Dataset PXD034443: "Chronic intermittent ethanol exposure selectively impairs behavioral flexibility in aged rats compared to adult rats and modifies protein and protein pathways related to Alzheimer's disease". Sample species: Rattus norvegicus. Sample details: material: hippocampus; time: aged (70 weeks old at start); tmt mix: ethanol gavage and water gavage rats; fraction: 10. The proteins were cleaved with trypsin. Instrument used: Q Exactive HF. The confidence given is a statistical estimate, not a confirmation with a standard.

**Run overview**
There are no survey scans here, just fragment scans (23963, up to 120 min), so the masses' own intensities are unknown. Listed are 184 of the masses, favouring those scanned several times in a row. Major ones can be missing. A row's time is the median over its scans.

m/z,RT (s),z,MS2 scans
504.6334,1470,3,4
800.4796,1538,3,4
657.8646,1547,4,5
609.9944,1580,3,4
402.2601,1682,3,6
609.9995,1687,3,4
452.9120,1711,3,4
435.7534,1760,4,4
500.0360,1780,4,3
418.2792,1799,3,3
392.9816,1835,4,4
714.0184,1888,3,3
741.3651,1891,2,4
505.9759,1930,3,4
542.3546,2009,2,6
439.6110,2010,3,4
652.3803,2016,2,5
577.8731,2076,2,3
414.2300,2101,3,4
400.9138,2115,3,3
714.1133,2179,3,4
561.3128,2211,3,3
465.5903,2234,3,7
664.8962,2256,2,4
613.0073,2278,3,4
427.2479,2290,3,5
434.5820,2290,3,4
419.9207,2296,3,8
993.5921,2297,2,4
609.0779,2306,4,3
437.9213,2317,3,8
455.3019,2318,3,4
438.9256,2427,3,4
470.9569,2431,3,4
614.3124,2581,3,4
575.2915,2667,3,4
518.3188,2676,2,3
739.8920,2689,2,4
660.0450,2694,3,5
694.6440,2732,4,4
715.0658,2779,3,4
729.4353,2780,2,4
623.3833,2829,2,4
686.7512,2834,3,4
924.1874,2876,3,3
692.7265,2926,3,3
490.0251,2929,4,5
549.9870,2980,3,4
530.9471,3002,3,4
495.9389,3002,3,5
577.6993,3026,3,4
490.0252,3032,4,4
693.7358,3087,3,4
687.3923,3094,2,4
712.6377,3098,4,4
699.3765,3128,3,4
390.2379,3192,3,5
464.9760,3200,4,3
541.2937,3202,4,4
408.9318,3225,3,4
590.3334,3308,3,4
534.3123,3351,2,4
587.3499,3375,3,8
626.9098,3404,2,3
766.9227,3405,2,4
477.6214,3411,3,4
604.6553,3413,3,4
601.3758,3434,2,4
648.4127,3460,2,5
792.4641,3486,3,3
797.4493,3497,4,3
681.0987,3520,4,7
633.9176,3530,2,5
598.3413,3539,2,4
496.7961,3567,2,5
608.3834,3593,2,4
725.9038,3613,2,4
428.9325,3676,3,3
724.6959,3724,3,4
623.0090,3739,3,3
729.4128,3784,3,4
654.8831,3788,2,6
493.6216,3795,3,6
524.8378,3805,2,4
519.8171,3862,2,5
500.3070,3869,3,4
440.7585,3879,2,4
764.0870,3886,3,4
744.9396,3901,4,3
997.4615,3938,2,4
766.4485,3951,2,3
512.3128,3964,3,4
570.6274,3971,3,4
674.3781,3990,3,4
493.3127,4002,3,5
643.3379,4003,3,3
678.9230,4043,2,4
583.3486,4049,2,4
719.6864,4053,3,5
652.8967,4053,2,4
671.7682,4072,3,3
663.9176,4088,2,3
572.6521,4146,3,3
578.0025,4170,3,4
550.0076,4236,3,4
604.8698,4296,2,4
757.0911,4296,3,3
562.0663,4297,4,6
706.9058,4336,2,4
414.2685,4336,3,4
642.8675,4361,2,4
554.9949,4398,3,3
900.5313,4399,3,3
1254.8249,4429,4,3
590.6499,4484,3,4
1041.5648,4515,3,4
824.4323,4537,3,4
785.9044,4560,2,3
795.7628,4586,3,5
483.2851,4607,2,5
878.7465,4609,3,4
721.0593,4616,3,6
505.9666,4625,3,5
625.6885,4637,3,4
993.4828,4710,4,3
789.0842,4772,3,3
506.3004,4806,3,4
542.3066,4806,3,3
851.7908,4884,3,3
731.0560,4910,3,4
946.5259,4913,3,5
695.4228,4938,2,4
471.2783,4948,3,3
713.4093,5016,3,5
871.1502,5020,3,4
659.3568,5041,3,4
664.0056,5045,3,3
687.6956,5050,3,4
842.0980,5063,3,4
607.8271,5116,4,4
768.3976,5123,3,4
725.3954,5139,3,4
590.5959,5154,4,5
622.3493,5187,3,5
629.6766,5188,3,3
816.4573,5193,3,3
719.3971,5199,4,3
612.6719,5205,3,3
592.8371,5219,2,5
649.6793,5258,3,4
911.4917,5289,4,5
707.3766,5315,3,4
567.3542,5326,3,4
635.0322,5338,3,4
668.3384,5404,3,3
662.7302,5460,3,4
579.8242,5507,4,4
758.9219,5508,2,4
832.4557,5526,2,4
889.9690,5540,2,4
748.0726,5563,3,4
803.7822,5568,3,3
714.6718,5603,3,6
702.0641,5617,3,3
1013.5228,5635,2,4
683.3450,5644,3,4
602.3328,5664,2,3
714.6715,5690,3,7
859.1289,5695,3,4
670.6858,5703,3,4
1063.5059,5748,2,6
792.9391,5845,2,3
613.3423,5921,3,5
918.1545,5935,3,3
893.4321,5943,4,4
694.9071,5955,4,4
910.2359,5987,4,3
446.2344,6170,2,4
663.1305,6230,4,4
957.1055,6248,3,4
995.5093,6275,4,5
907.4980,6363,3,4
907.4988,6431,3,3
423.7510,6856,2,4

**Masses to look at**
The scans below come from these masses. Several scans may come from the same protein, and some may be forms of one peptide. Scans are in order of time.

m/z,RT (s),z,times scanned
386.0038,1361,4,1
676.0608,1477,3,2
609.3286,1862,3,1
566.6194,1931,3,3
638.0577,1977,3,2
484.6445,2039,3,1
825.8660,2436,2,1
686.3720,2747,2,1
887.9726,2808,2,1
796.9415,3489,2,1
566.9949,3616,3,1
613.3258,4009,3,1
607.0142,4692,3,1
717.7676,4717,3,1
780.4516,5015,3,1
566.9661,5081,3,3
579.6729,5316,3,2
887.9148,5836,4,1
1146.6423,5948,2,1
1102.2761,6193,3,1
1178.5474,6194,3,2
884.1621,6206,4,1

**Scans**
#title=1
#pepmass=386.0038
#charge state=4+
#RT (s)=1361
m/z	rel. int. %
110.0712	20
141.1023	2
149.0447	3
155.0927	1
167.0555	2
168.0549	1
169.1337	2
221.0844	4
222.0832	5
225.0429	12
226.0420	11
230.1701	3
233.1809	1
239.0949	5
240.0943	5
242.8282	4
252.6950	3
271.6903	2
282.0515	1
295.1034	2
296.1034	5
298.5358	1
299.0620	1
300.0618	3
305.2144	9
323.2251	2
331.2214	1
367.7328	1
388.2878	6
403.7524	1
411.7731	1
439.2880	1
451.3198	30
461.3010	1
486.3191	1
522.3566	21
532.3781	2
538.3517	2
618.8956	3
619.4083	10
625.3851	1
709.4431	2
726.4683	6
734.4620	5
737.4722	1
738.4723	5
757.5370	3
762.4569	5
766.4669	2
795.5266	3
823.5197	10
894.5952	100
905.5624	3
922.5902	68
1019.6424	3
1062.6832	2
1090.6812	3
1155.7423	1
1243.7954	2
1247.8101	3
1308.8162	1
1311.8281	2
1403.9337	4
Peaks accounted for:
- y1 +K(tmtpro), 451.3198
- y2 +A, 522.3566
- y3 +P, 619.4083
- y6²⁺ +RPV, 486.3191
- y7 +K(tmtpro), 1403.9337
- b3 +HK(tmtpro)R, 726.4683
- b3³⁺, 242.8282
- b4 +P, 823.5197
- b5 +V, 922.5902
- b6 +P, 1019.6424
- b7 +A, 1090.6812
- b3-NH3, 709.4431
- b4-NH3²⁺, 403.7524
- b5-NH3, 905.5624
- a4, 795.5266
- a5, 894.5952
- a7, 1062.6832
- immonium H, 110.0712
- tag ion, 305.2144
Plausible peptides:
- HK(tmtpro)RPVPAK(tmtpro) - high, 99%

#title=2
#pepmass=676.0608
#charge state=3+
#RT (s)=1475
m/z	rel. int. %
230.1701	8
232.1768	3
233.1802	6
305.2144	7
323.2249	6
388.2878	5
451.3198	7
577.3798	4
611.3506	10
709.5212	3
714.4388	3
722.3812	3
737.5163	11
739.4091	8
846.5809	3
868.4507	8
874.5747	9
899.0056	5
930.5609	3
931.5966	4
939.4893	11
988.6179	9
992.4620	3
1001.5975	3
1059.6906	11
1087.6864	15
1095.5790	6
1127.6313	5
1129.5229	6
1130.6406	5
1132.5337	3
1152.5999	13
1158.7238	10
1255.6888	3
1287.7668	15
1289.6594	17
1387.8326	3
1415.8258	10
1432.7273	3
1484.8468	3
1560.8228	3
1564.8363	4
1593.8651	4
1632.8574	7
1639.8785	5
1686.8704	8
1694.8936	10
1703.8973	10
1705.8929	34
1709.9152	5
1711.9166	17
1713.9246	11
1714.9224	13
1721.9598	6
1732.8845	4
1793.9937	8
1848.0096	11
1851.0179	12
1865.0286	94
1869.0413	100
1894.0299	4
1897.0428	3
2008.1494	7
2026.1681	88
Peaks accounted for:
- y1 +K(tmtpro), 451.3198
- y2 +C(cam), 611.3506
- y3 +Q, 739.4091
- y4 +E, 868.4507
- y5 +A, 939.4893
- y7 +GV, 1095.5790
- y8 +G, 1152.5999
- y9 +H, 1289.6594
- b1 +(tmtpro)-K(tmtpro), 737.5163
- b2 +H, 874.5747
- b3 +G, 931.5966
- b4 +G, 988.6179
- b5 +V, 1087.6864
- b6 +A, 1158.7238
- b7 +E, 1287.7668
- b8 +Q, 1415.8258
- y3-NH3, 722.3812
- a1, 709.5212
- a2, 846.5809
- a5, 1059.6906
- a8, 1387.8326
- p, 2026.1681
- tag ion, 305.2144
Plausible peptides:
- (tmtpro)-K(tmtpro)HGGVAEQC(cam)K(tmtpro) - high, 99%

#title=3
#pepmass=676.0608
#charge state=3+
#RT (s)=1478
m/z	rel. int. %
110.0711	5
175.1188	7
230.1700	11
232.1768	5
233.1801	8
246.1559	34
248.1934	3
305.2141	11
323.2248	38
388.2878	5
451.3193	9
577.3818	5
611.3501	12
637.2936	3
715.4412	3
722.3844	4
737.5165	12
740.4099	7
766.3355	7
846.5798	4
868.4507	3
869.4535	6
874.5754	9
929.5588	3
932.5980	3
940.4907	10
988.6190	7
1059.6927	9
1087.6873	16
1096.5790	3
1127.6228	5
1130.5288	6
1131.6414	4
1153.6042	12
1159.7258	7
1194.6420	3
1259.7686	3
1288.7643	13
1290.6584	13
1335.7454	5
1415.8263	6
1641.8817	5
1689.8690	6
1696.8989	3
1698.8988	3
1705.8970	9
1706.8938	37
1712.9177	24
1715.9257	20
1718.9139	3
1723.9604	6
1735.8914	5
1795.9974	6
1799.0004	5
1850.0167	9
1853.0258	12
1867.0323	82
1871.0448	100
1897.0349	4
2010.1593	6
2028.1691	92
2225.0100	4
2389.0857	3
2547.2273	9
Same precursor as scan 2 and at about the same time. Shared peaks include scan 2's b1, b2, b4, b5, b8, y1, y2 and y4.
Peaks accounted for:
- y1 +K(tmtpro), 451.3193
- y2 +C(cam), 611.3501
- y4 +EQ, 868.4507
- b1 +(tmtpro)-K(tmtpro), 737.5165
- b2 +H, 874.5754
- b4 +GG, 988.6190
- b5 +V, 1087.6873
- b8 +AEQ, 1415.8263
- y3-NH3, 722.3844
- a2, 846.5798
- a5, 1059.6927
- immonium H, 110.0711
- tag ion, 305.2141
Plausible peptides:
- (tmtpro)-K(tmtpro)HGGVAEQC(cam)K(tmtpro) - fairly high, 90%

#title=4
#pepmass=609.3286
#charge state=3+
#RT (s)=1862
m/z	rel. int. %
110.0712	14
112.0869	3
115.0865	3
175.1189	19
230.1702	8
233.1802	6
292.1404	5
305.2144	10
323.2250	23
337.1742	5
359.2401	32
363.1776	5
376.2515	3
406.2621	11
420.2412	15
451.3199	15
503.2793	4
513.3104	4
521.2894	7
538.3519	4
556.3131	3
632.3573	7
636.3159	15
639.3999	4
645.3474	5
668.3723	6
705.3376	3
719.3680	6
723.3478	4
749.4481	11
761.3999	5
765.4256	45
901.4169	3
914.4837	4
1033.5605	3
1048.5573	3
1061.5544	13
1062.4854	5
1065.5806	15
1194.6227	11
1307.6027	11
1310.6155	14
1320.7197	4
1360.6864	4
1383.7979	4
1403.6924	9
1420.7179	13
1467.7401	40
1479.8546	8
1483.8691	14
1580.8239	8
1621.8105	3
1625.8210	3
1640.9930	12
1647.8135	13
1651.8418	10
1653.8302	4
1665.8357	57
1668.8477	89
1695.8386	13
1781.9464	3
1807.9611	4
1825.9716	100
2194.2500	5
Peaks accounted for:
- y1 +R, 175.1189
- y3 +LA, 359.2401
- y6 +PPD, 668.3723
- y7 +P, 765.4256
- y10 +GSR, 1065.5806
- y11 +E, 1194.6227
- y13 +PE, 1420.7179
- b1 +(tmtpro)-T, 406.2621
- b3 +PE, 632.3573
- b4 +E, 761.3999
- b7 +GSR, 1061.5544
- b11, 1467.7401
- b12 +L, 1580.8239
- y10-NH3, 1048.5573
- y13-NH3, 1403.6924
- a7, 1033.5605
- p, 1825.9716
- immonium R-NH3, 112.0869
- tag ion, 305.2144
Plausible peptides:
- (tmtpro)-TPEEGSRPPPDLAR - high, 99%

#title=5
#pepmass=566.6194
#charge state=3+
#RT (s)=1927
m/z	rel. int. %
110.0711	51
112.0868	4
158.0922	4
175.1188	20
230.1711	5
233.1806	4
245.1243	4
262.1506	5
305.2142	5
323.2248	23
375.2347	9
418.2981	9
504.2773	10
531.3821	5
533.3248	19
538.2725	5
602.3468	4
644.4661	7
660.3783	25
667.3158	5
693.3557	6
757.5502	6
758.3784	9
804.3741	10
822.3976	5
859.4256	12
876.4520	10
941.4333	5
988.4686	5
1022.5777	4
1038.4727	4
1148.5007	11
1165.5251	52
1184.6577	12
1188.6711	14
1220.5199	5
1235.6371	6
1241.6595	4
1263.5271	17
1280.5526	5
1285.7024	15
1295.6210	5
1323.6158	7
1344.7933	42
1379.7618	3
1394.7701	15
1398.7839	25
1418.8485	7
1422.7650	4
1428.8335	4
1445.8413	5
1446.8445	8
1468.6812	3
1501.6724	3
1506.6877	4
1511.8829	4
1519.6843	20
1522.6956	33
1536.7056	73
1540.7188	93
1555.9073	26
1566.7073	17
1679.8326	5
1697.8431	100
Peaks accounted for:
- y1 +R, 175.1188
- y2 +S, 262.1506
- y3 +I, 375.2347
- y4 +E, 504.2773
- y5 +R, 660.3783
- y7 +TD, 876.4520
- y9 +C(cam)E, 1165.5251
- y10 +D, 1280.5526
- b1 +(tmtpro)-L, 418.2981
- b2 +D, 533.3248
- b3 +C(cam), 693.3557
- b4 +E, 822.3976
- b6 +TD, 1038.4727
- b8 +RE, 1323.6158
- y1-NH3, 158.0922
- y2-NH3, 245.1243
- y6-NH3, 758.3784
- y7-NH3, 859.4256
- y8-NH3, 988.4686
- y9-NH3, 1148.5007
- y10-NH3, 1263.5271
- a8, 1295.6210
- p, 1697.8431
- immonium R-NH3, 112.0868
- tag ion, 305.2142
Plausible peptides:
- (tmtpro)-LDC(cam)ETDREISR - high, 99%

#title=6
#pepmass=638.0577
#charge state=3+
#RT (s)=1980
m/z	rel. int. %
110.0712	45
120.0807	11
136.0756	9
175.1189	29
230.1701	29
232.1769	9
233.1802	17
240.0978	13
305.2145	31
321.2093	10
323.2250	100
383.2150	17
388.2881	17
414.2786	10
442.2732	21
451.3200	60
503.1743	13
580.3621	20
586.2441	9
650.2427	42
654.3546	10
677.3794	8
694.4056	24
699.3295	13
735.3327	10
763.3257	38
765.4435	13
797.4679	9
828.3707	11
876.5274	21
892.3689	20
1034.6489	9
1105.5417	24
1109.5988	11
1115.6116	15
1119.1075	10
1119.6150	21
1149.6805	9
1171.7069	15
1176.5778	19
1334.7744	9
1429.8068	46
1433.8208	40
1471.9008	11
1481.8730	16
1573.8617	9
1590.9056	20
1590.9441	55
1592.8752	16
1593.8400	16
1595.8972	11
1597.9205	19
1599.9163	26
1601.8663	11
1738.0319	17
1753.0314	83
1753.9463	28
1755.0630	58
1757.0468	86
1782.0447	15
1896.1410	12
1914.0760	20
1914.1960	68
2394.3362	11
Peaks accounted for: nothing assigned
Plausible peptides: no peptide assigned

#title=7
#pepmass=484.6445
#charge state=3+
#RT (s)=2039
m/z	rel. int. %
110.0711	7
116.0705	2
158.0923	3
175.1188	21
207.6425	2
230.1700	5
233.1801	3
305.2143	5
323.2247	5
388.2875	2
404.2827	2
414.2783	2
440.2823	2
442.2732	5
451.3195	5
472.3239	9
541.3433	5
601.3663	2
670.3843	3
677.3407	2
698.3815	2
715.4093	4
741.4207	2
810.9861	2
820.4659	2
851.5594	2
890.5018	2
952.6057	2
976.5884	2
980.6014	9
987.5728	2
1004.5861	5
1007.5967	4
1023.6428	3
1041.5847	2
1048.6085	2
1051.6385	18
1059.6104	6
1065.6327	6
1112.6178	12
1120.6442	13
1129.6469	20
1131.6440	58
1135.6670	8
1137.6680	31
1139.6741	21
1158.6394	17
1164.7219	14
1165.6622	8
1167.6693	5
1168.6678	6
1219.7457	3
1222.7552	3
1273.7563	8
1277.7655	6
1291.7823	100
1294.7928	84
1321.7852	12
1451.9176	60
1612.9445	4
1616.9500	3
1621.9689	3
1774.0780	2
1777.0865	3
Peaks accounted for:
- y1 +R, 175.1188
- y4 +ALI, 472.3239
- y5 +E, 601.3663
- y6 +N, 715.4093
- b2 +(tmtpro)-K(tmtpro)N, 851.5594
- b3 +E, 980.6014
- b4 +A, 1051.6385
- b5 +L, 1164.7219
- y1-NH3, 158.0923
- y6-NH3, 698.3815
- a3, 952.6057
- a4, 1023.6428
- p, 1451.9176
- tag ion, 305.2143
Plausible peptides:
- (tmtpro)-K(tmtpro)NEALIR - fairly high, 90%

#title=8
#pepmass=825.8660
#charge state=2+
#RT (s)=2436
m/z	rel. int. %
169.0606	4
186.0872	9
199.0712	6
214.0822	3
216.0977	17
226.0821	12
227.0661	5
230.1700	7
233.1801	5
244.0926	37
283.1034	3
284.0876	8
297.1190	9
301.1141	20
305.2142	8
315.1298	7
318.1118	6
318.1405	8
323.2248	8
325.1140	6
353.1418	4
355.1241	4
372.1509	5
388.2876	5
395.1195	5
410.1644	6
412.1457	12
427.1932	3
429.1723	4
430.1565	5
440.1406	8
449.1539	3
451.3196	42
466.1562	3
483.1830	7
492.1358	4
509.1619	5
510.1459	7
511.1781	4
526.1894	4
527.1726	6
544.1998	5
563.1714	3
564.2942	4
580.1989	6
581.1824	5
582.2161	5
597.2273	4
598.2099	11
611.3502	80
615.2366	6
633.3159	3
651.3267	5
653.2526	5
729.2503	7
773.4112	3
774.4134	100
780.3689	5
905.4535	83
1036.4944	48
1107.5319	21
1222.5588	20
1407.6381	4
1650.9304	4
Peaks accounted for:
- y1 +K(tmtpro), 451.3196
- y2 +C(cam), 611.3502
- y3 +Y, 774.4134
- y4 +M, 905.4535
- y5 +M, 1036.4944
- y6 +A, 1107.5319
- y7 +D, 1222.5588
- y9 +GQ, 1407.6381
- b2 +NE, 244.0926
- b3 +G, 301.1141
- b4 +Q, 429.1723
- b5 +D, 544.1998
- b6 +A, 615.2366
- b2-H2O, 226.0821
- b2-NH3, 227.0661
- b3-H2O, 283.1034
- b3-NH3, 284.0876
- b4-NH3, 412.1457
- b5-H2O, 526.1894
- b5-NH3, 527.1726
- b6-H2O, 597.2273
- b6-NH3, 598.2099
- b7-NH3, 729.2503
- a2, 216.0977
- int. GQ, 186.0872
- int. EGQ-H2O, 297.1190
- int. EGQ, 315.1298
- int. DAM, 318.1118
- int. GQDA, 372.1509
- int. EGQD, 430.1565
- int. DAMM, 449.1539
- tag ion, 305.2142
Plausible peptides:
- NEGQDAMMYC(cam)K(tmtpro) - high, 99%

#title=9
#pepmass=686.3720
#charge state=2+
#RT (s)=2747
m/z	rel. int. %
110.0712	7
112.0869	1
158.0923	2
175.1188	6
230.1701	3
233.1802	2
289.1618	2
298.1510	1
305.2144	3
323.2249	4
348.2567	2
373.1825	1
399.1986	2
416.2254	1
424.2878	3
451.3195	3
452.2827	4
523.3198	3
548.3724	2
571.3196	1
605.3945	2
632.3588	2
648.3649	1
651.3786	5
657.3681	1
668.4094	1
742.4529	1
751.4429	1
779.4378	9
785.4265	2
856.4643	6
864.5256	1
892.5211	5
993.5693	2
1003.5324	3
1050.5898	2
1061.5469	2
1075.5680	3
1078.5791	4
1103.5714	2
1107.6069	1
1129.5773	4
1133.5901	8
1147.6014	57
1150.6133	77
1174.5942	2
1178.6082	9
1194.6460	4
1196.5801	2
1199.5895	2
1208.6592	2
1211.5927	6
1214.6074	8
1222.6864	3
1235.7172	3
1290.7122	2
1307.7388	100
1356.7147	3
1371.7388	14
Peaks accounted for:
- y1 +R, 175.1188
- b1 +(tmtpro)-F, 452.2827
- b2 +A, 523.3198
- b3 +Q, 651.3786
- b4 +Q, 779.4378
- b5 +I, 892.5211
- b6 +T, 993.5693
- b7 +G, 1050.5898
- y1-NH3, 158.0923
- y4-CH4SO, 416.2254
- y6-CH4SO, 657.3681
- y7-CH4SO, 785.4265
- y8-CH4SO, 856.4643
- a1, 424.2878
- a4, 751.4429
- a5, 864.5256
- p, 1371.7388
- immonium R-NH3, 112.0869
- tag ion, 305.2144
Plausible peptides:
- (tmtpro)-FAQQITGM(ox)R - fairly high, 90%

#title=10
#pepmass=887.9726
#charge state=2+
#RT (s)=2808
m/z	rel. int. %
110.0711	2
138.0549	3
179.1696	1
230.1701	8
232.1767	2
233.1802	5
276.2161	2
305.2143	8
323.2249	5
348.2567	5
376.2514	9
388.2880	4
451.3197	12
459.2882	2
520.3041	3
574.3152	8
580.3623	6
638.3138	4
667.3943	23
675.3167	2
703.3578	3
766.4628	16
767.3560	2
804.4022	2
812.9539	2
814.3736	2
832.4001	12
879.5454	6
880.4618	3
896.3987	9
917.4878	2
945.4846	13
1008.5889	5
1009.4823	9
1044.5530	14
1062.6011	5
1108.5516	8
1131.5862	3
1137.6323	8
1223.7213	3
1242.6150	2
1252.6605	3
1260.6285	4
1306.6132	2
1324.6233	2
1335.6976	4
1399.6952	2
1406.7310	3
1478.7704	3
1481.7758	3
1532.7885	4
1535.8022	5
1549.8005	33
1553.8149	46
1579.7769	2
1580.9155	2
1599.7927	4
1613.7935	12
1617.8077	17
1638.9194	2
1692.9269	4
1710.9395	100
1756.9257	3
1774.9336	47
Peaks accounted for:
- y1 +K(tmtpro), 451.3197
- y2 +E, 580.3623
- y3 +S, 667.3943
- y4 +V, 766.4628
- y5 +I, 879.5454
- y6 +E, 1008.5889
- y7 +E, 1137.6323
- y8 +D, 1252.6605
- y9 +M(ox), 1399.6952
- b1 +(tmtpro)-A, 376.2514
- b3 +M(ox)D, 638.3138
- b4 +E, 767.3560
- b5 +E, 896.3987
- b6 +I, 1009.4823
- b7 +V, 1108.5516
- b9 +SE, 1324.6233
- y9-CH4SO, 1335.6976
- b2-CH4SO, 459.2882
- b3-CH4SO, 574.3152
- b4-CH4SO, 703.3578
- b5-CH4SO, 832.4001
- b6-CH4SO, 945.4846
- b7-CH4SO, 1044.5530
- b8-CH4SO, 1131.5862
- b9-CH4SO, 1260.6285
- b9-H2O, 1306.6132
- a1, 348.2567
- p, 1774.9336
- tag ion, 305.2143
Plausible peptides:
- (tmtpro)-AM(ox)DEEIVSEK(tmtpro) - high, 99%

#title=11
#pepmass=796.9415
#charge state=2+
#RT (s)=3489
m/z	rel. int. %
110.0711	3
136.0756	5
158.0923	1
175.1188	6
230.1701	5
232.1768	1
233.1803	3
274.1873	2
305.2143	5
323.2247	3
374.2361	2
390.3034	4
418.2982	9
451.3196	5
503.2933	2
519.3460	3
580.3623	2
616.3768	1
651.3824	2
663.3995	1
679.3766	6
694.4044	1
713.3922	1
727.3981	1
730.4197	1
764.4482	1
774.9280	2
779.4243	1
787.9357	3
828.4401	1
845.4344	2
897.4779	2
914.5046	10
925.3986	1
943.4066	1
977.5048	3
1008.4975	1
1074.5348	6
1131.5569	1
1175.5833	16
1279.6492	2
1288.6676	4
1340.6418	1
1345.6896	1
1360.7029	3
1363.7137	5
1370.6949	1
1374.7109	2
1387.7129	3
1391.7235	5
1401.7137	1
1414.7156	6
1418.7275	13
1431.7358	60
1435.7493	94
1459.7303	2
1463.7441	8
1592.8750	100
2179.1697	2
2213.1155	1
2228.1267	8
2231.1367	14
Peaks accounted for:
- y1 +R, 175.1188
- y5, 503.2933
- y6 +L, 616.3768
- y7 +N, 730.4197
- y9 +PS, 914.5046
- y10 +C(cam), 1074.5348
- y11 +T, 1175.5833
- b1 +(tmtpro)-L, 418.2982
- b2 +T, 519.3460
- b3 +C(cam), 679.3766
- b6 +PSN, 977.5048
- y1-NH3, 158.0923
- y7-NH3, 713.3922
- y9-NH3, 897.4779
- a1, 390.3034
- a3, 651.3824
- p-H2O²⁺, 787.9357
- p, 1592.8750
- tag ion, 305.2143
Plausible peptides:
- (tmtpro)-LTC(cam)PSNLGTGLR - high, 99%

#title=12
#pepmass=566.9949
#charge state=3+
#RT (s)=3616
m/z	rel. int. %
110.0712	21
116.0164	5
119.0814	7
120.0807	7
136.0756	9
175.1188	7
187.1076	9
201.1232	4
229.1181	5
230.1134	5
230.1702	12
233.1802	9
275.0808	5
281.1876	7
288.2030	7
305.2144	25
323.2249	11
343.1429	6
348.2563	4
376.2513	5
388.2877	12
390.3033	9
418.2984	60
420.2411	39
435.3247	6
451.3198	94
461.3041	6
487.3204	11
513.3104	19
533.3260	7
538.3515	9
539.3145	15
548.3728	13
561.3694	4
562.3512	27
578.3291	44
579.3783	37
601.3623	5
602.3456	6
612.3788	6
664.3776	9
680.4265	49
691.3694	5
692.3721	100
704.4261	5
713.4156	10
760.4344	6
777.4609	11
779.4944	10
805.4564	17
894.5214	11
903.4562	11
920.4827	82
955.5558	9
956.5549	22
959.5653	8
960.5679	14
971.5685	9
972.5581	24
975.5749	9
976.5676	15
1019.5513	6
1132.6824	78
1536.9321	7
Peaks accounted for:
- y1 +K(tmtpro), 451.3198
- y2 +Q, 579.3783
- y3 +T, 680.4265
- y4 +V, 779.4944
- y5 +D, 894.5214
- b1 +(tmtpro)-L, 418.2984
- b2 +C(cam), 578.3291
- b3 +N, 692.3721
- b4 +I, 805.4564
- b5 +D, 920.4827
- b6 +V, 1019.5513
- y2-H2O, 561.3694
- y2-NH3, 562.3512
- b5-NH3, 903.4562
- a1, 390.3033
- a3, 664.3776
- a4, 777.4609
- int. VT, 201.1232
- int. ID, 229.1181
- int. TQ, 230.1134
- int. C(cam)N, 275.0808
- tag ion, 305.2144
Plausible peptides:
- (tmtpro)-LC(cam)NIDVTQK(tmtpro) - high, 99%

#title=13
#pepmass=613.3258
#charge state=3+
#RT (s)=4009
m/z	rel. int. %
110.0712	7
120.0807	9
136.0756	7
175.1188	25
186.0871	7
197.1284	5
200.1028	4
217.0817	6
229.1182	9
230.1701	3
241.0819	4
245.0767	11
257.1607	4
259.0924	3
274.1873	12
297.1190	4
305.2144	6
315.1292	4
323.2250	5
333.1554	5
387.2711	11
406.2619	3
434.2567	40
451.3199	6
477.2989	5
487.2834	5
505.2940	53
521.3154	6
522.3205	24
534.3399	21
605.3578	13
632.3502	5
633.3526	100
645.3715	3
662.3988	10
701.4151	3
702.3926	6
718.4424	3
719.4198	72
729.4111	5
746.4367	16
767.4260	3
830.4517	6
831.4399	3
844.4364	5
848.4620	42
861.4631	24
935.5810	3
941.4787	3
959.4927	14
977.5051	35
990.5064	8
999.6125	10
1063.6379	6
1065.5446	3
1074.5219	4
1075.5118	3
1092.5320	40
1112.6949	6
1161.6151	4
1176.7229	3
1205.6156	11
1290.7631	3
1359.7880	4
Peaks accounted for:
- y1 +R, 175.1188
- y2 +V, 274.1873
- y3 +L, 387.2711
- y4 +F, 534.3399
- y5 +Q, 662.3988
- y6 +G, 719.4198
- y7 +E, 848.4620
- y8 +E, 977.5051
- y9 +D, 1092.5320
- y10 +L, 1205.6156
- b1 +(tmtpro)-E, 434.2567
- b2 +A, 505.2940
- b3 +Q, 633.3526
- b4 +L, 746.4367
- b5 +D, 861.4631
- b6 +E, 990.5064
- y2-NH3, 257.1607
- y5-NH3, 645.3715
- y6-NH3, 702.3926
- y7-H2O, 830.4517
- y7-NH3, 831.4399
- y8-H2O, 959.4927
- y9-H2O, 1074.5219
- y9-NH3, 1075.5118
- b2-H2O, 487.2834
- b4-NH3, 729.4111
- b5-NH3, 844.4364
- a1, 406.2619
- a2, 477.2989
- a3, 605.3578
- a4, 718.4424
- int. GQ, 186.0871
- int. AQ, 200.1028
- int. DE-CO, 217.0817
- int. LD, 229.1182
- int. EE-H2O, 241.0819
- int. DE, 245.0767
- int. EE, 259.0924
- int. EGQ-H2O, 297.1190
- int. EGQ, 315.1292
- int. GQF, 333.1554
- immonium F, 120.0807
- tag ion, 305.2144
Plausible peptides:
- (tmtpro)-EAQLDEEGQFLVR - high, 99%

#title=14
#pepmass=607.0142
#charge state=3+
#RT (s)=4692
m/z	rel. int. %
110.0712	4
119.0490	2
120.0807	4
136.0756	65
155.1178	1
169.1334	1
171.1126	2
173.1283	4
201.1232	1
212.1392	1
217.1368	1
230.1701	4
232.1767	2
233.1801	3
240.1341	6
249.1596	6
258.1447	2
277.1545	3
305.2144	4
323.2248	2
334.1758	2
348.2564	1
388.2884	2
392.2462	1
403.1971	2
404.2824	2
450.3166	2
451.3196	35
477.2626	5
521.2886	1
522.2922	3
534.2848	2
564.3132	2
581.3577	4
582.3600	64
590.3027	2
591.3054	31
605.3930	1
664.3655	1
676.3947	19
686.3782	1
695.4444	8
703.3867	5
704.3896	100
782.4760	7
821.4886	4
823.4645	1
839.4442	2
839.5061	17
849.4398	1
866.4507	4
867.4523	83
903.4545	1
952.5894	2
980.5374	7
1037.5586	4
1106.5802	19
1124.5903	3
Peaks accounted for:
- y1 +K(tmtpro), 451.3196
- y2 +M, 582.3600
- y3 +I, 695.4444
- y4 +S, 782.4760
- y6 +IG, 952.5894
- b2 +(tmtpro)-GD, 477.2626
- b3 +G, 534.2848
- b4 +G, 591.3054
- b5 +I, 704.3896
- b6 +Y, 867.4523
- b7 +I, 980.5374
- b8 +G, 1037.5586
- b9 +S, 1124.5903
- y5-H2O, 821.4886
- b5-H2O, 686.3782
- b6-H2O, 849.4398
- b9-H2O, 1106.5802
- a5, 676.3947
- int. GI, 171.1126
- int. SI-CO, 173.1283
- int. SI, 201.1232
- int. IGS-H2O, 240.1341
- int. IY-CO, 249.1596
- int. IGS, 258.1447
- int. IY, 277.1545
- int. GIY, 334.1758
- immonium Y, 136.0756
- tag ion, 305.2144
Plausible peptides:
- (tmtpro)-GDGGIYIGSIMK(tmtpro) - high, 99%

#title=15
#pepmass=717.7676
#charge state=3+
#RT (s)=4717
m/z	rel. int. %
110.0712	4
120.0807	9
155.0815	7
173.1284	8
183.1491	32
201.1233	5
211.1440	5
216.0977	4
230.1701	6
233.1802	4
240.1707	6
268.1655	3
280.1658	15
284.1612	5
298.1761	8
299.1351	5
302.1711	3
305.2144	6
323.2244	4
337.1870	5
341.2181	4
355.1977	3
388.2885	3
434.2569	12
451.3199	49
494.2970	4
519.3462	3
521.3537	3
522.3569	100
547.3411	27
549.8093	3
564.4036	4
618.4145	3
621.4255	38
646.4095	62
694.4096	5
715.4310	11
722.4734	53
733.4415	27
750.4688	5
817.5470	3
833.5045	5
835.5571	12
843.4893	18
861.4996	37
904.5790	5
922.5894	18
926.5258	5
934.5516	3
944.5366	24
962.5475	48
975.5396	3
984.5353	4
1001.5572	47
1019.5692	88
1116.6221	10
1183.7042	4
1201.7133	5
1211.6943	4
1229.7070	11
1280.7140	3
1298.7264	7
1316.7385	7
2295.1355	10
Peaks accounted for:
- y1 +K(tmtpro), 451.3199
- y2 +A, 522.3569
- y3 +V, 621.4255
- y4 +T, 722.4734
- y5 +L, 835.5571
- y6 +S, 922.5894
- b1 +(tmtpro)-E, 434.2569
- b2 +I, 547.3411
- b3 +V, 646.4095
- b4 +S, 733.4415
- b5 +Q, 861.4996
- b6 +T, 962.5475
- b7 +G, 1019.5692
- b8 +P, 1116.6221
- b9 +I, 1229.7070
- b10 +S, 1316.7385
- y5-H2O, 817.5470
- y6-H2O, 904.5790
- b4-H2O, 715.4310
- b5-H2O, 843.4893
- b6-H2O, 944.5366
- b7-H2O, 1001.5572
- b9-H2O, 1211.6943
- b10-H2O, 1298.7264
- a2, 519.3462
- a3, 618.4145
- a5, 833.5045
- a6, 934.5516
- a9, 1201.7133
- int. GP, 155.0815
- int. IS-CO, 173.1284
- int. PI-CO, 183.1491
- int. IS, 201.1233
- int. PI, 211.1440
- int. SQ, 216.0977
- int. GPI, 268.1655
- int. PIS-H2O, 280.1658
- int. SLT-H2O, 284.1612
- int. PIS, 298.1761
- int. SLT, 302.1711
- int. GPIS, 355.1977
- tag ion, 305.2144
Plausible peptides:
- (tmtpro)-EIVSQTGPISLTVAK(tmtpro) - high, 99%

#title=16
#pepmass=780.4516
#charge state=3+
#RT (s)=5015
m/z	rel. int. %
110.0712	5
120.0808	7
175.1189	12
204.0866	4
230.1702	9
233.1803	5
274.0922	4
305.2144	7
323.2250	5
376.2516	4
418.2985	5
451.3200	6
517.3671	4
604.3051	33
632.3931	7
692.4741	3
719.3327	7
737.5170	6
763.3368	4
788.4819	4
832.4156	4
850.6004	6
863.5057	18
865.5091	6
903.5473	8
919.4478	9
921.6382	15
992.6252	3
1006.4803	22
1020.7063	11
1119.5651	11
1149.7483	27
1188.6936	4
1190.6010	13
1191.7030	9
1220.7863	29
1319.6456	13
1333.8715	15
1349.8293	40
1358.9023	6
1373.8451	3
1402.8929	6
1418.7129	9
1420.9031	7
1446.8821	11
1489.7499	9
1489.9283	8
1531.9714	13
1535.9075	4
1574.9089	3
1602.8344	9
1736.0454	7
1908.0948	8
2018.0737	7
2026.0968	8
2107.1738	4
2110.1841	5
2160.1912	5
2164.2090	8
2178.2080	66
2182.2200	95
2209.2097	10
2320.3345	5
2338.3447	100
Peaks accounted for:
- y1 +R, 175.1189
- y6, 604.3051
- y7 +D, 719.3327
- y8 +L, 832.4156
- y9 +S, 919.4478
- y10 +S, 1006.4803
- y11 +L, 1119.5651
- y12 +A, 1190.6010
- y13 +E, 1319.6456
- y14 +V, 1418.7129
- y15 +A, 1489.7499
- y16 +L, 1602.8344
- b1 +(tmtpro)-K(tmtpro), 737.5170
- b2 +L, 850.6004
- b3 +A, 921.6382
- b4 +V, 1020.7063
- b5 +E, 1149.7483
- b6 +A, 1220.7863
- b7 +L, 1333.8715
- b8 +S, 1420.9031
- b11 +SLD, 1736.0454
- b13 +GD, 1908.0948
- b8-H2O, 1402.8929
- b9-H2O, 1489.9283
- tag ion, 305.2144
Plausible peptides:
- (tmtpro)-K(tmtpro)LAVEALSSLDGDLSGR - high, 99%

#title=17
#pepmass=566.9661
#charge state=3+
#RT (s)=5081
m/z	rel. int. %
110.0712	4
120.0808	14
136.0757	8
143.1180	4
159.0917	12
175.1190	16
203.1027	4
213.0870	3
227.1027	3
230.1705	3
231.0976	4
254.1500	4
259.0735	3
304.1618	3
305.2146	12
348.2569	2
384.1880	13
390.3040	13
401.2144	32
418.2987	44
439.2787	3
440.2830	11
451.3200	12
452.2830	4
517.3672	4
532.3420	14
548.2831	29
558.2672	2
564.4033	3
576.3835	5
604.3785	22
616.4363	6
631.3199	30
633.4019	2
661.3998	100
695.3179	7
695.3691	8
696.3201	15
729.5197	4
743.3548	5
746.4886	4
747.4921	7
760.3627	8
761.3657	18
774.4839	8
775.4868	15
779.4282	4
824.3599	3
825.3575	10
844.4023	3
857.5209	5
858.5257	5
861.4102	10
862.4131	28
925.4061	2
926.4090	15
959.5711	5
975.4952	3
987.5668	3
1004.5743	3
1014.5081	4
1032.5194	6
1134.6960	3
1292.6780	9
Peaks accounted for:
- y1 +R, 175.1190
- y2 +E, 304.1618
- y3 +P, 401.2144
- y4 +F, 548.2831
- y5 +M(ox), 695.3179
- y6 +E, 824.3599
- y7 +T, 925.4061
- b1 +(tmtpro)-L, 418.2987
- b2 +W, 604.3785
- b3 +G, 661.3998
- b4 +L, 774.4839
- b6 +TE, 1004.5743
- y3-NH3, 384.1880
- y5-CH4SO, 631.3199
- y6-CH4SO, 760.3627
- y7-CH4SO, 861.4102
- b5-H2O, 857.5209
- a1, 390.3040
- a2, 576.3835
- a3, 633.4019
- a4, 746.4886
- int. TE-CO, 203.1027
- int. TE-H2O, 213.0870
- int. PE, 227.1027
- int. TE, 231.0976
- immonium F, 120.0808
- immonium W, 159.0917
- tag ion, 305.2146
- b5-H2O iso1, 858.5257
Plausible peptides:
- (tmtpro)-LWGLTEM(ox)FPER - high, 99%

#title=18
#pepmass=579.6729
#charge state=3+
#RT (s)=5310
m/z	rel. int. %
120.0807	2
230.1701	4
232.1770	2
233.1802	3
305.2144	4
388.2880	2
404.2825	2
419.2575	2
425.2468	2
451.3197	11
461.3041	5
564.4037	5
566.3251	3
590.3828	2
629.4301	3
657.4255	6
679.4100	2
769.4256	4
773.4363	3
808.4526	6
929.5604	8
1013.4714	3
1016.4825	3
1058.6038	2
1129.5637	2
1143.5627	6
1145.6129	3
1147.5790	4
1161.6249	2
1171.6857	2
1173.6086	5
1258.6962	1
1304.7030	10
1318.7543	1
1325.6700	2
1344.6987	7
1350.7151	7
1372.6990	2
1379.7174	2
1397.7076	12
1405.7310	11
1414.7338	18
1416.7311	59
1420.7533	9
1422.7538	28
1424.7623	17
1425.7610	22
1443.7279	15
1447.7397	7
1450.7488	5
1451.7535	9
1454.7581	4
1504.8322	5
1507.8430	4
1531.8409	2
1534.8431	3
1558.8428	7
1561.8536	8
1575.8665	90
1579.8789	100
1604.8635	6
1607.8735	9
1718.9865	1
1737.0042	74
Peaks accounted for:
- y1 +K(tmtpro), 451.3197
- y2 +L, 564.4037
- y5 +LTE(na), 929.5604
- y6 +E, 1058.6038
- y7 +L, 1171.6857
- y8 +F, 1318.7543
- b1 +(tmtpro)-N, 419.2575
- b2 +F, 566.3251
- b3 +L, 679.4100
- b4 +E, 808.4526
- b7 +LTE(na), 1173.6086
- a7, 1145.6129
- p, 1737.0042
- immonium F, 120.0807
- tag ion, 305.2144
Plausible peptides:
- (tmtpro)-NFLELTELK(tmtpro) with a sodium ion in place of a proton (+21.982 Da); the site is not settled - low, 40%

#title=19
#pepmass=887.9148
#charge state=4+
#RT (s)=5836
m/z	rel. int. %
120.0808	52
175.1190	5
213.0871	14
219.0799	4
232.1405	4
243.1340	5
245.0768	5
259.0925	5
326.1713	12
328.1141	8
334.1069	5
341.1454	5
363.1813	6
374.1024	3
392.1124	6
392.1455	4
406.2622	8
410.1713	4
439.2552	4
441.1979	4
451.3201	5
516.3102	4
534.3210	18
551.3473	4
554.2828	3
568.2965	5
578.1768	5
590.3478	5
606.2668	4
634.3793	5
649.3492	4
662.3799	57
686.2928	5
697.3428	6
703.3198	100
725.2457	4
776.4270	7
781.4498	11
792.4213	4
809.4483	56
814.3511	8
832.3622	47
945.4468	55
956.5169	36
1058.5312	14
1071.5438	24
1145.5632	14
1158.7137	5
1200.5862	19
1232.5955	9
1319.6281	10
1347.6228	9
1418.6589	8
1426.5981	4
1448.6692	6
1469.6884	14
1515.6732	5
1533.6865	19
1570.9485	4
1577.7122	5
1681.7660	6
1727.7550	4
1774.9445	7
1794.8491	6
Peaks accounted for:
- y1 +R, 175.1190
- y2 +G, 232.1405
- y3 +M, 363.1813
- y5 +NE, 606.2668
- y6 +P, 703.3198
- y7 +E, 832.3622
- y8 +L, 945.4468
- y9 +L, 1058.5312
- y10 +S, 1145.5632
- y11 +S, 1232.5955
- y12 +S, 1319.6281
- y13 +E, 1448.6692
- y14 +E, 1577.7122
- b1 +(tmtpro)-T, 406.2622
- b2 +Q, 534.3210
- b3 +Q, 662.3799
- b4 +F, 809.4483
- b5 +F, 956.5169
- b6 +D, 1071.5438
- b7 +E, 1200.5862
- b8 +M(ox), 1347.6228
- b9 +A, 1418.6589
- b10 +D, 1533.6865
- y6-NH3, 686.2928
- y7-H2O, 814.3511
- b2-H2O, 516.3102
- b4-NH3, 792.4213
- b10-CH4SO, 1469.6884
- b10-H2O, 1515.6732
- b12-CH4SO, 1681.7660
- b12-H2O, 1727.7550
- b13-CH4SO, 1794.8491
- a3, 634.3793
- a4, 781.4498
- int. DP, 213.0871
- int. M(ox)A, 219.0799
- int. LE, 243.1340
- int. DE, 245.0768
- int. EE, 259.0925
- int. PDL, 326.1713
- int. DPD, 328.1141
- int. M(ox)AD, 334.1069
- int. EPN, 341.1454
- int. DEM(ox)-H2O, 374.1024
- int. DEM(ox), 392.1124
- int. FDE, 392.1455
- int. FFD, 410.1713
- int. PDLL, 439.2552
- int. DPDL, 441.1979
- int. PDLLE, 568.2965
- int. PDLLEE, 697.3428
- immonium F, 120.0808
Plausible peptides:
- (tmtpro)-TQQFFDEM(ox)ADPDLLEESSSLLEPNEMGR - high, 99%

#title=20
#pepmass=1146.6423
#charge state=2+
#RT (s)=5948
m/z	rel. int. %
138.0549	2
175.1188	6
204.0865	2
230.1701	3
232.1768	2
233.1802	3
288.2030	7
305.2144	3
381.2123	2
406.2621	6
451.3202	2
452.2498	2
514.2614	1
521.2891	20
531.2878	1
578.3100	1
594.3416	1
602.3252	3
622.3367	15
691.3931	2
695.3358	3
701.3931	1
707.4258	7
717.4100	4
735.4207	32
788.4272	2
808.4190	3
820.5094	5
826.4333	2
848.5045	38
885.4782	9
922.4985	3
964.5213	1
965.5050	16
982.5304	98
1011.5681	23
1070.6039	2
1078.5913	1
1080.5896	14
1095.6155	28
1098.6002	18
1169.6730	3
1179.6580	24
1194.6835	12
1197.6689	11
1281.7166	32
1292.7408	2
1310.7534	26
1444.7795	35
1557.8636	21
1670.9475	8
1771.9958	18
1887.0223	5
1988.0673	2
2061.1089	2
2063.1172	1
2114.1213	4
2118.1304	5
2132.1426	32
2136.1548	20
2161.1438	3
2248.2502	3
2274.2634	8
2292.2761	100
Peaks accounted for:
- y1 +R, 175.1188
- y2 +L, 288.2030
- y4 +NE, 531.2878
- y5 +A, 602.3252
- y6 +V, 701.3931
- y7 +S, 788.4272
- y8 +P, 885.4782
- y9 +P, 982.5304
- y10 +L, 1095.6155
- y11 +V, 1194.6835
- y12 +S, 1281.7166
- y13 +Y, 1444.7795
- y14 +L, 1557.8636
- y15 +L, 1670.9475
- y16 +T, 1771.9958
- y17 +D, 1887.0223
- b1 +(tmtpro)-T, 406.2621
- b2 +D, 521.2891
- b3 +T, 622.3367
- b4 +L, 735.4207
- b5 +L, 848.5045
- b6 +Y, 1011.5681
- b7 +S, 1098.6002
- b8 +V, 1197.6689
- b9 +L, 1310.7534
- y4-NH3, 514.2614
- y9-H2O, 964.5213
- y9-NH3, 965.5050
- y10-NH3, 1078.5913
- b4-H2O, 717.4100
- b7-H2O, 1080.5896
- b8-H2O, 1179.6580
- b9-H2O, 1292.7408
- b16-NH3, 1988.0673
- a3, 594.3416
- a4, 707.4258
- a5, 820.5094
- a7, 1070.6039
- a8, 1169.6730
- p, 2292.2761
- int. PPSV, 381.2123
- int. PPSVA, 452.2498
- tag ion, 305.2144
Plausible peptides:
- (tmtpro)-TDTLLYSVLPPSVANELR - high, 99%

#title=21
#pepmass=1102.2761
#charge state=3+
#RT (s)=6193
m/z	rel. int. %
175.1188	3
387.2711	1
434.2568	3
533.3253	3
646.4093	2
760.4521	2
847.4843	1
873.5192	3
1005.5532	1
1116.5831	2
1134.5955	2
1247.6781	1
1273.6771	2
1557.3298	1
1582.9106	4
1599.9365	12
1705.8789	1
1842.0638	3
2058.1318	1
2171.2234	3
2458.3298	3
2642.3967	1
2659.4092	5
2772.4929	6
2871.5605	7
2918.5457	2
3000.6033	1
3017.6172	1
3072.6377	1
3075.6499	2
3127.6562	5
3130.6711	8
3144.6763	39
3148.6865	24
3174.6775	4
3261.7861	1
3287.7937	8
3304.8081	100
Peaks accounted for:
- y1 +R, 175.1188
- y3 +VI, 387.2711
- y7, 873.5192
- y13, 1599.9365
- y15 +IE, 1842.0638
- y17 +SE, 2058.1318
- y18 +L, 2171.2234
- y21 +GTE, 2458.3298
- y23 +NS, 2659.4092
- y24 +L, 2772.4929
- y25 +V, 2871.5605
- b1 +(tmtpro)-E, 434.2568
- b2 +V, 533.3253
- b3 +L, 646.4093
- b4 +N, 760.4521
- b5 +S, 847.4843
- b7 +GT, 1005.5532
- b8 +E, 1134.5955
- b9 +L, 1247.6781
- b13, 1705.8789
- b23, 2918.5457
- b24 +V, 3017.6172
- y13-NH3, 1582.9106
- y23-NH3, 2642.3967
- b8-H2O, 1116.5831
- b24-NH3, 3000.6033
- b25-NH3²⁺, 1557.3298
- p, 3304.8081
Plausible peptides:
- (tmtpro)-EVLNSGTELSEIEPNVFLRPFLEVIR - high, 99%

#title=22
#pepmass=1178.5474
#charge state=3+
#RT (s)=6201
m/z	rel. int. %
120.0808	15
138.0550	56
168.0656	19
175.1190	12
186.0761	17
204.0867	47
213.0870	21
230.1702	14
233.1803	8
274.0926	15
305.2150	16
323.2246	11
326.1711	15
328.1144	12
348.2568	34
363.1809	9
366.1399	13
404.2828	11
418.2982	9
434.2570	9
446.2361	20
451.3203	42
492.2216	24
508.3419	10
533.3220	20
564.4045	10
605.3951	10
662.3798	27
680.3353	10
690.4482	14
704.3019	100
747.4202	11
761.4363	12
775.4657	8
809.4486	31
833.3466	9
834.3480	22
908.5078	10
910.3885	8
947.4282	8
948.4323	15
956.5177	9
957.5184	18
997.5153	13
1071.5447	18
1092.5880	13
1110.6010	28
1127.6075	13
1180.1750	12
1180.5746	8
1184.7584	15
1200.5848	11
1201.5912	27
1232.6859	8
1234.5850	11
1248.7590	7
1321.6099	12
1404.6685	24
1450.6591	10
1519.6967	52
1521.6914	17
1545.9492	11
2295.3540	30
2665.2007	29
Compared with scan 19, the neutral mass is about 15.01 Da lighter. Shared peaks include scan 19's b3, b4, b5, b6, b7, y1 and y3.
Peaks accounted for:
- y1 +R, 175.1190
- y3 +MG, 363.1809
- y4 +E, 492.2216
- y6 +PN(deam), 704.3019
- y7 +E, 833.3466
- b3 +(tmtpro)-TQQ, 662.3798
- b4 +F, 809.4486
- b5 +F, 956.5177
- b6 +D, 1071.5447
- b7 +E, 1200.5848
- int. PDL, 326.1711
- int. DPD, 328.1144
- immonium F, 120.0808
- tag ion, 305.2150
Plausible peptides:
- (tmtpro)-TQQFFDEMADPDLLEESSSLLEPN(deam)EMGR - fairly high, 90%

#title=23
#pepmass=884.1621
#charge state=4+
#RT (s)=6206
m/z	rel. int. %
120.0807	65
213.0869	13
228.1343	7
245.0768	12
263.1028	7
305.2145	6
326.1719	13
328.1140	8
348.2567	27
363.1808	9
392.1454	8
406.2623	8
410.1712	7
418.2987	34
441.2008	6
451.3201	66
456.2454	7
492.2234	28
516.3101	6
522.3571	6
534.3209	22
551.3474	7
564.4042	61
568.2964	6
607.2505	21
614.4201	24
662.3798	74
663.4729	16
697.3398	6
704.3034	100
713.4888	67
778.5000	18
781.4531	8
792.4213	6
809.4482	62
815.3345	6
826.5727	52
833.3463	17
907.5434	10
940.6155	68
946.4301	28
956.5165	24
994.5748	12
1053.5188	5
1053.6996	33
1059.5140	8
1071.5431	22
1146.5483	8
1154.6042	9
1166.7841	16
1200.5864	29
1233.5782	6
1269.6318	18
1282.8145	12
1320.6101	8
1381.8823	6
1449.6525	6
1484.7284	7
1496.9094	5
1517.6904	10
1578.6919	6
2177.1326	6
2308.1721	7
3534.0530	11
Same neutral mass as scan 22, in a different charge state and at about the same time. Recurring here: scan 22's b4, b5, b6, b7, y3, y4, y6 and y7.
Peaks accounted for:
- y3 +MGR, 363.1808
- y4 +E, 492.2234
- y5 +N(deam), 607.2505
- y6 +P, 704.3034
- y7 +E, 833.3463
- y8 +L, 946.4301
- y9 +L, 1059.5140
- y10 +S, 1146.5483
- y11 +S, 1233.5782
- y12 +S, 1320.6101
- y13 +E, 1449.6525
- y14 +E, 1578.6919
- b1 +(tmtpro)-T, 406.2623
- b2 +Q, 534.3209
- b3 +Q, 662.3798
- b4 +F, 809.4482
- b5 +F, 956.5165
- b6 +D, 1071.5431
- b7 +E, 1200.5864
- b10 +MAD, 1517.6904
- y7-H2O, 815.3345
- b2-H2O, 516.3101
- b4-NH3, 792.4213
- a4, 781.4531
- int. DP, 213.0869
- int. DE, 245.0768
- int. FD, 263.1028
- int. PDL, 326.1719
- int. DPD, 328.1140
- int. FDE, 392.1454
- int. FFD, 410.1712
- int. DPDL, 441.2008
- int. PDLLE, 568.2964
- int. PDLLEE, 697.3398
- immonium F, 120.0807
- tag ion, 305.2145
Plausible peptides:
- (tmtpro)-TQQFFDEMADPDLLEESSSLLEPN(deam)EMGR - high, 99%

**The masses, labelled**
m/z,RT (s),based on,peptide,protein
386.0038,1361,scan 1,HK(tmtpro)RPVPAK(tmtpro),Gucy1b1
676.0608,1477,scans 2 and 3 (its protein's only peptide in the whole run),(tmtpro)-K(tmtpro)HGGVAEQC(cam)K(tmtpro),Dock10 (rests on one peptide)
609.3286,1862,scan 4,(tmtpro)-TPEEGSRPPPDLAR,Rpap1
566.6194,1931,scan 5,(tmtpro)-LDC(cam)ETDREISR,Rab12
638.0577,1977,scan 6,unassigned,-
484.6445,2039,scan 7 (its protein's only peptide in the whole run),(tmtpro)-K(tmtpro)NEALIR,"RCG53571, isoform CRA_a (A6J8A4) (rests on one peptide)"
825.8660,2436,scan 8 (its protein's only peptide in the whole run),NEGQDAMMYC(cam)K(tmtpro),Nptn (rests on one peptide)
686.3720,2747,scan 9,(tmtpro)-FAQQITGM(ox)R,Rab12
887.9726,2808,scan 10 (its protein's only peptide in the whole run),(tmtpro)-AM(ox)DEEIVSEK(tmtpro),Slc9a6 (rests on one peptide)
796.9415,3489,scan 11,(tmtpro)-LTC(cam)PSNLGTGLR,Ckb (or a close relative)
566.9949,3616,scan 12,(tmtpro)-LC(cam)NIDVTQK(tmtpro),Atp6v0a1
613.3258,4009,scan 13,(tmtpro)-EAQLDEEGQFLVR,Gucy1b1
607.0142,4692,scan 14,(tmtpro)-GDGGIYIGSIMK(tmtpro),Dvl1
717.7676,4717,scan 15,(tmtpro)-EIVSQTGPISLTVAK(tmtpro),Dvl1
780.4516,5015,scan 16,(tmtpro)-K(tmtpro)LAVEALSSLDGDLSGR,Ckb
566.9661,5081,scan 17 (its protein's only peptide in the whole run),(tmtpro)-LWGLTEM(ox)FPER,Tomm22 (rests on one peptide)
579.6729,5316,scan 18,(tmtpro)-NFLELTELK(tmtpro) + a sodium ion in place of a proton (+21.982 Da) (site open) (only a guess),"Atp6v0a1, if the peptide is right"
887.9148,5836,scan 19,(tmtpro)-TQQFFDEM(ox)ADPDLLEESSSLLEPNEMGR,Atp6v0a1
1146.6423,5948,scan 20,(tmtpro)-TDTLLYSVLPPSVANELR,Gucy1b1
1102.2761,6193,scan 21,(tmtpro)-EVLNSGTELSEIEPNVFLRPFLEVIR,Gbf1
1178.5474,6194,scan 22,(tmtpro)-TQQFFDEMADPDLLEESSSLLEPN(deam)EMGR,Atp6v0a1
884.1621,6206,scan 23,(tmtpro)-TQQFFDEMADPDLLEESSSLLEPN(deam)EMGR,Atp6v0a1

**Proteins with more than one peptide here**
- Scans 1, 13 and 20: 3 peptides of Guanylate cyclase soluble subunit beta-1 (Gucy1b1, P20595). These scans cover residues 28-40 and 390-415 of its 619 residues.
- Scans 5 and 9: 2 peptides of Ras-related protein Rab-12 (Rab12, P35284). These scans cover residues 156-166 and 172-180 of its 243 residues.
- Scans 11 and 16: 2 peptides of Creatine kinase B-type (Ckb, P07335). These scans cover residues 156-172 and 281-292 of its 381 residues. 1 of the peptides could also come from a close relative.
- Scans 12, 19, 22 and 23: 2 peptides of V-type proton ATPase 116 kDa subunit a 1 (Atp6v0a1, P25286). These scans cover residues 135-162 and 309-317 of its 838 residues. Scan 18 may belong here too.
- Scans 14 and 15: 2 peptides of Segment polarity protein dishevelled homolog DVL-1 (Dvl1, Q9WVB9). These scans cover residues 274-285 and 323-337 of its 695 residues.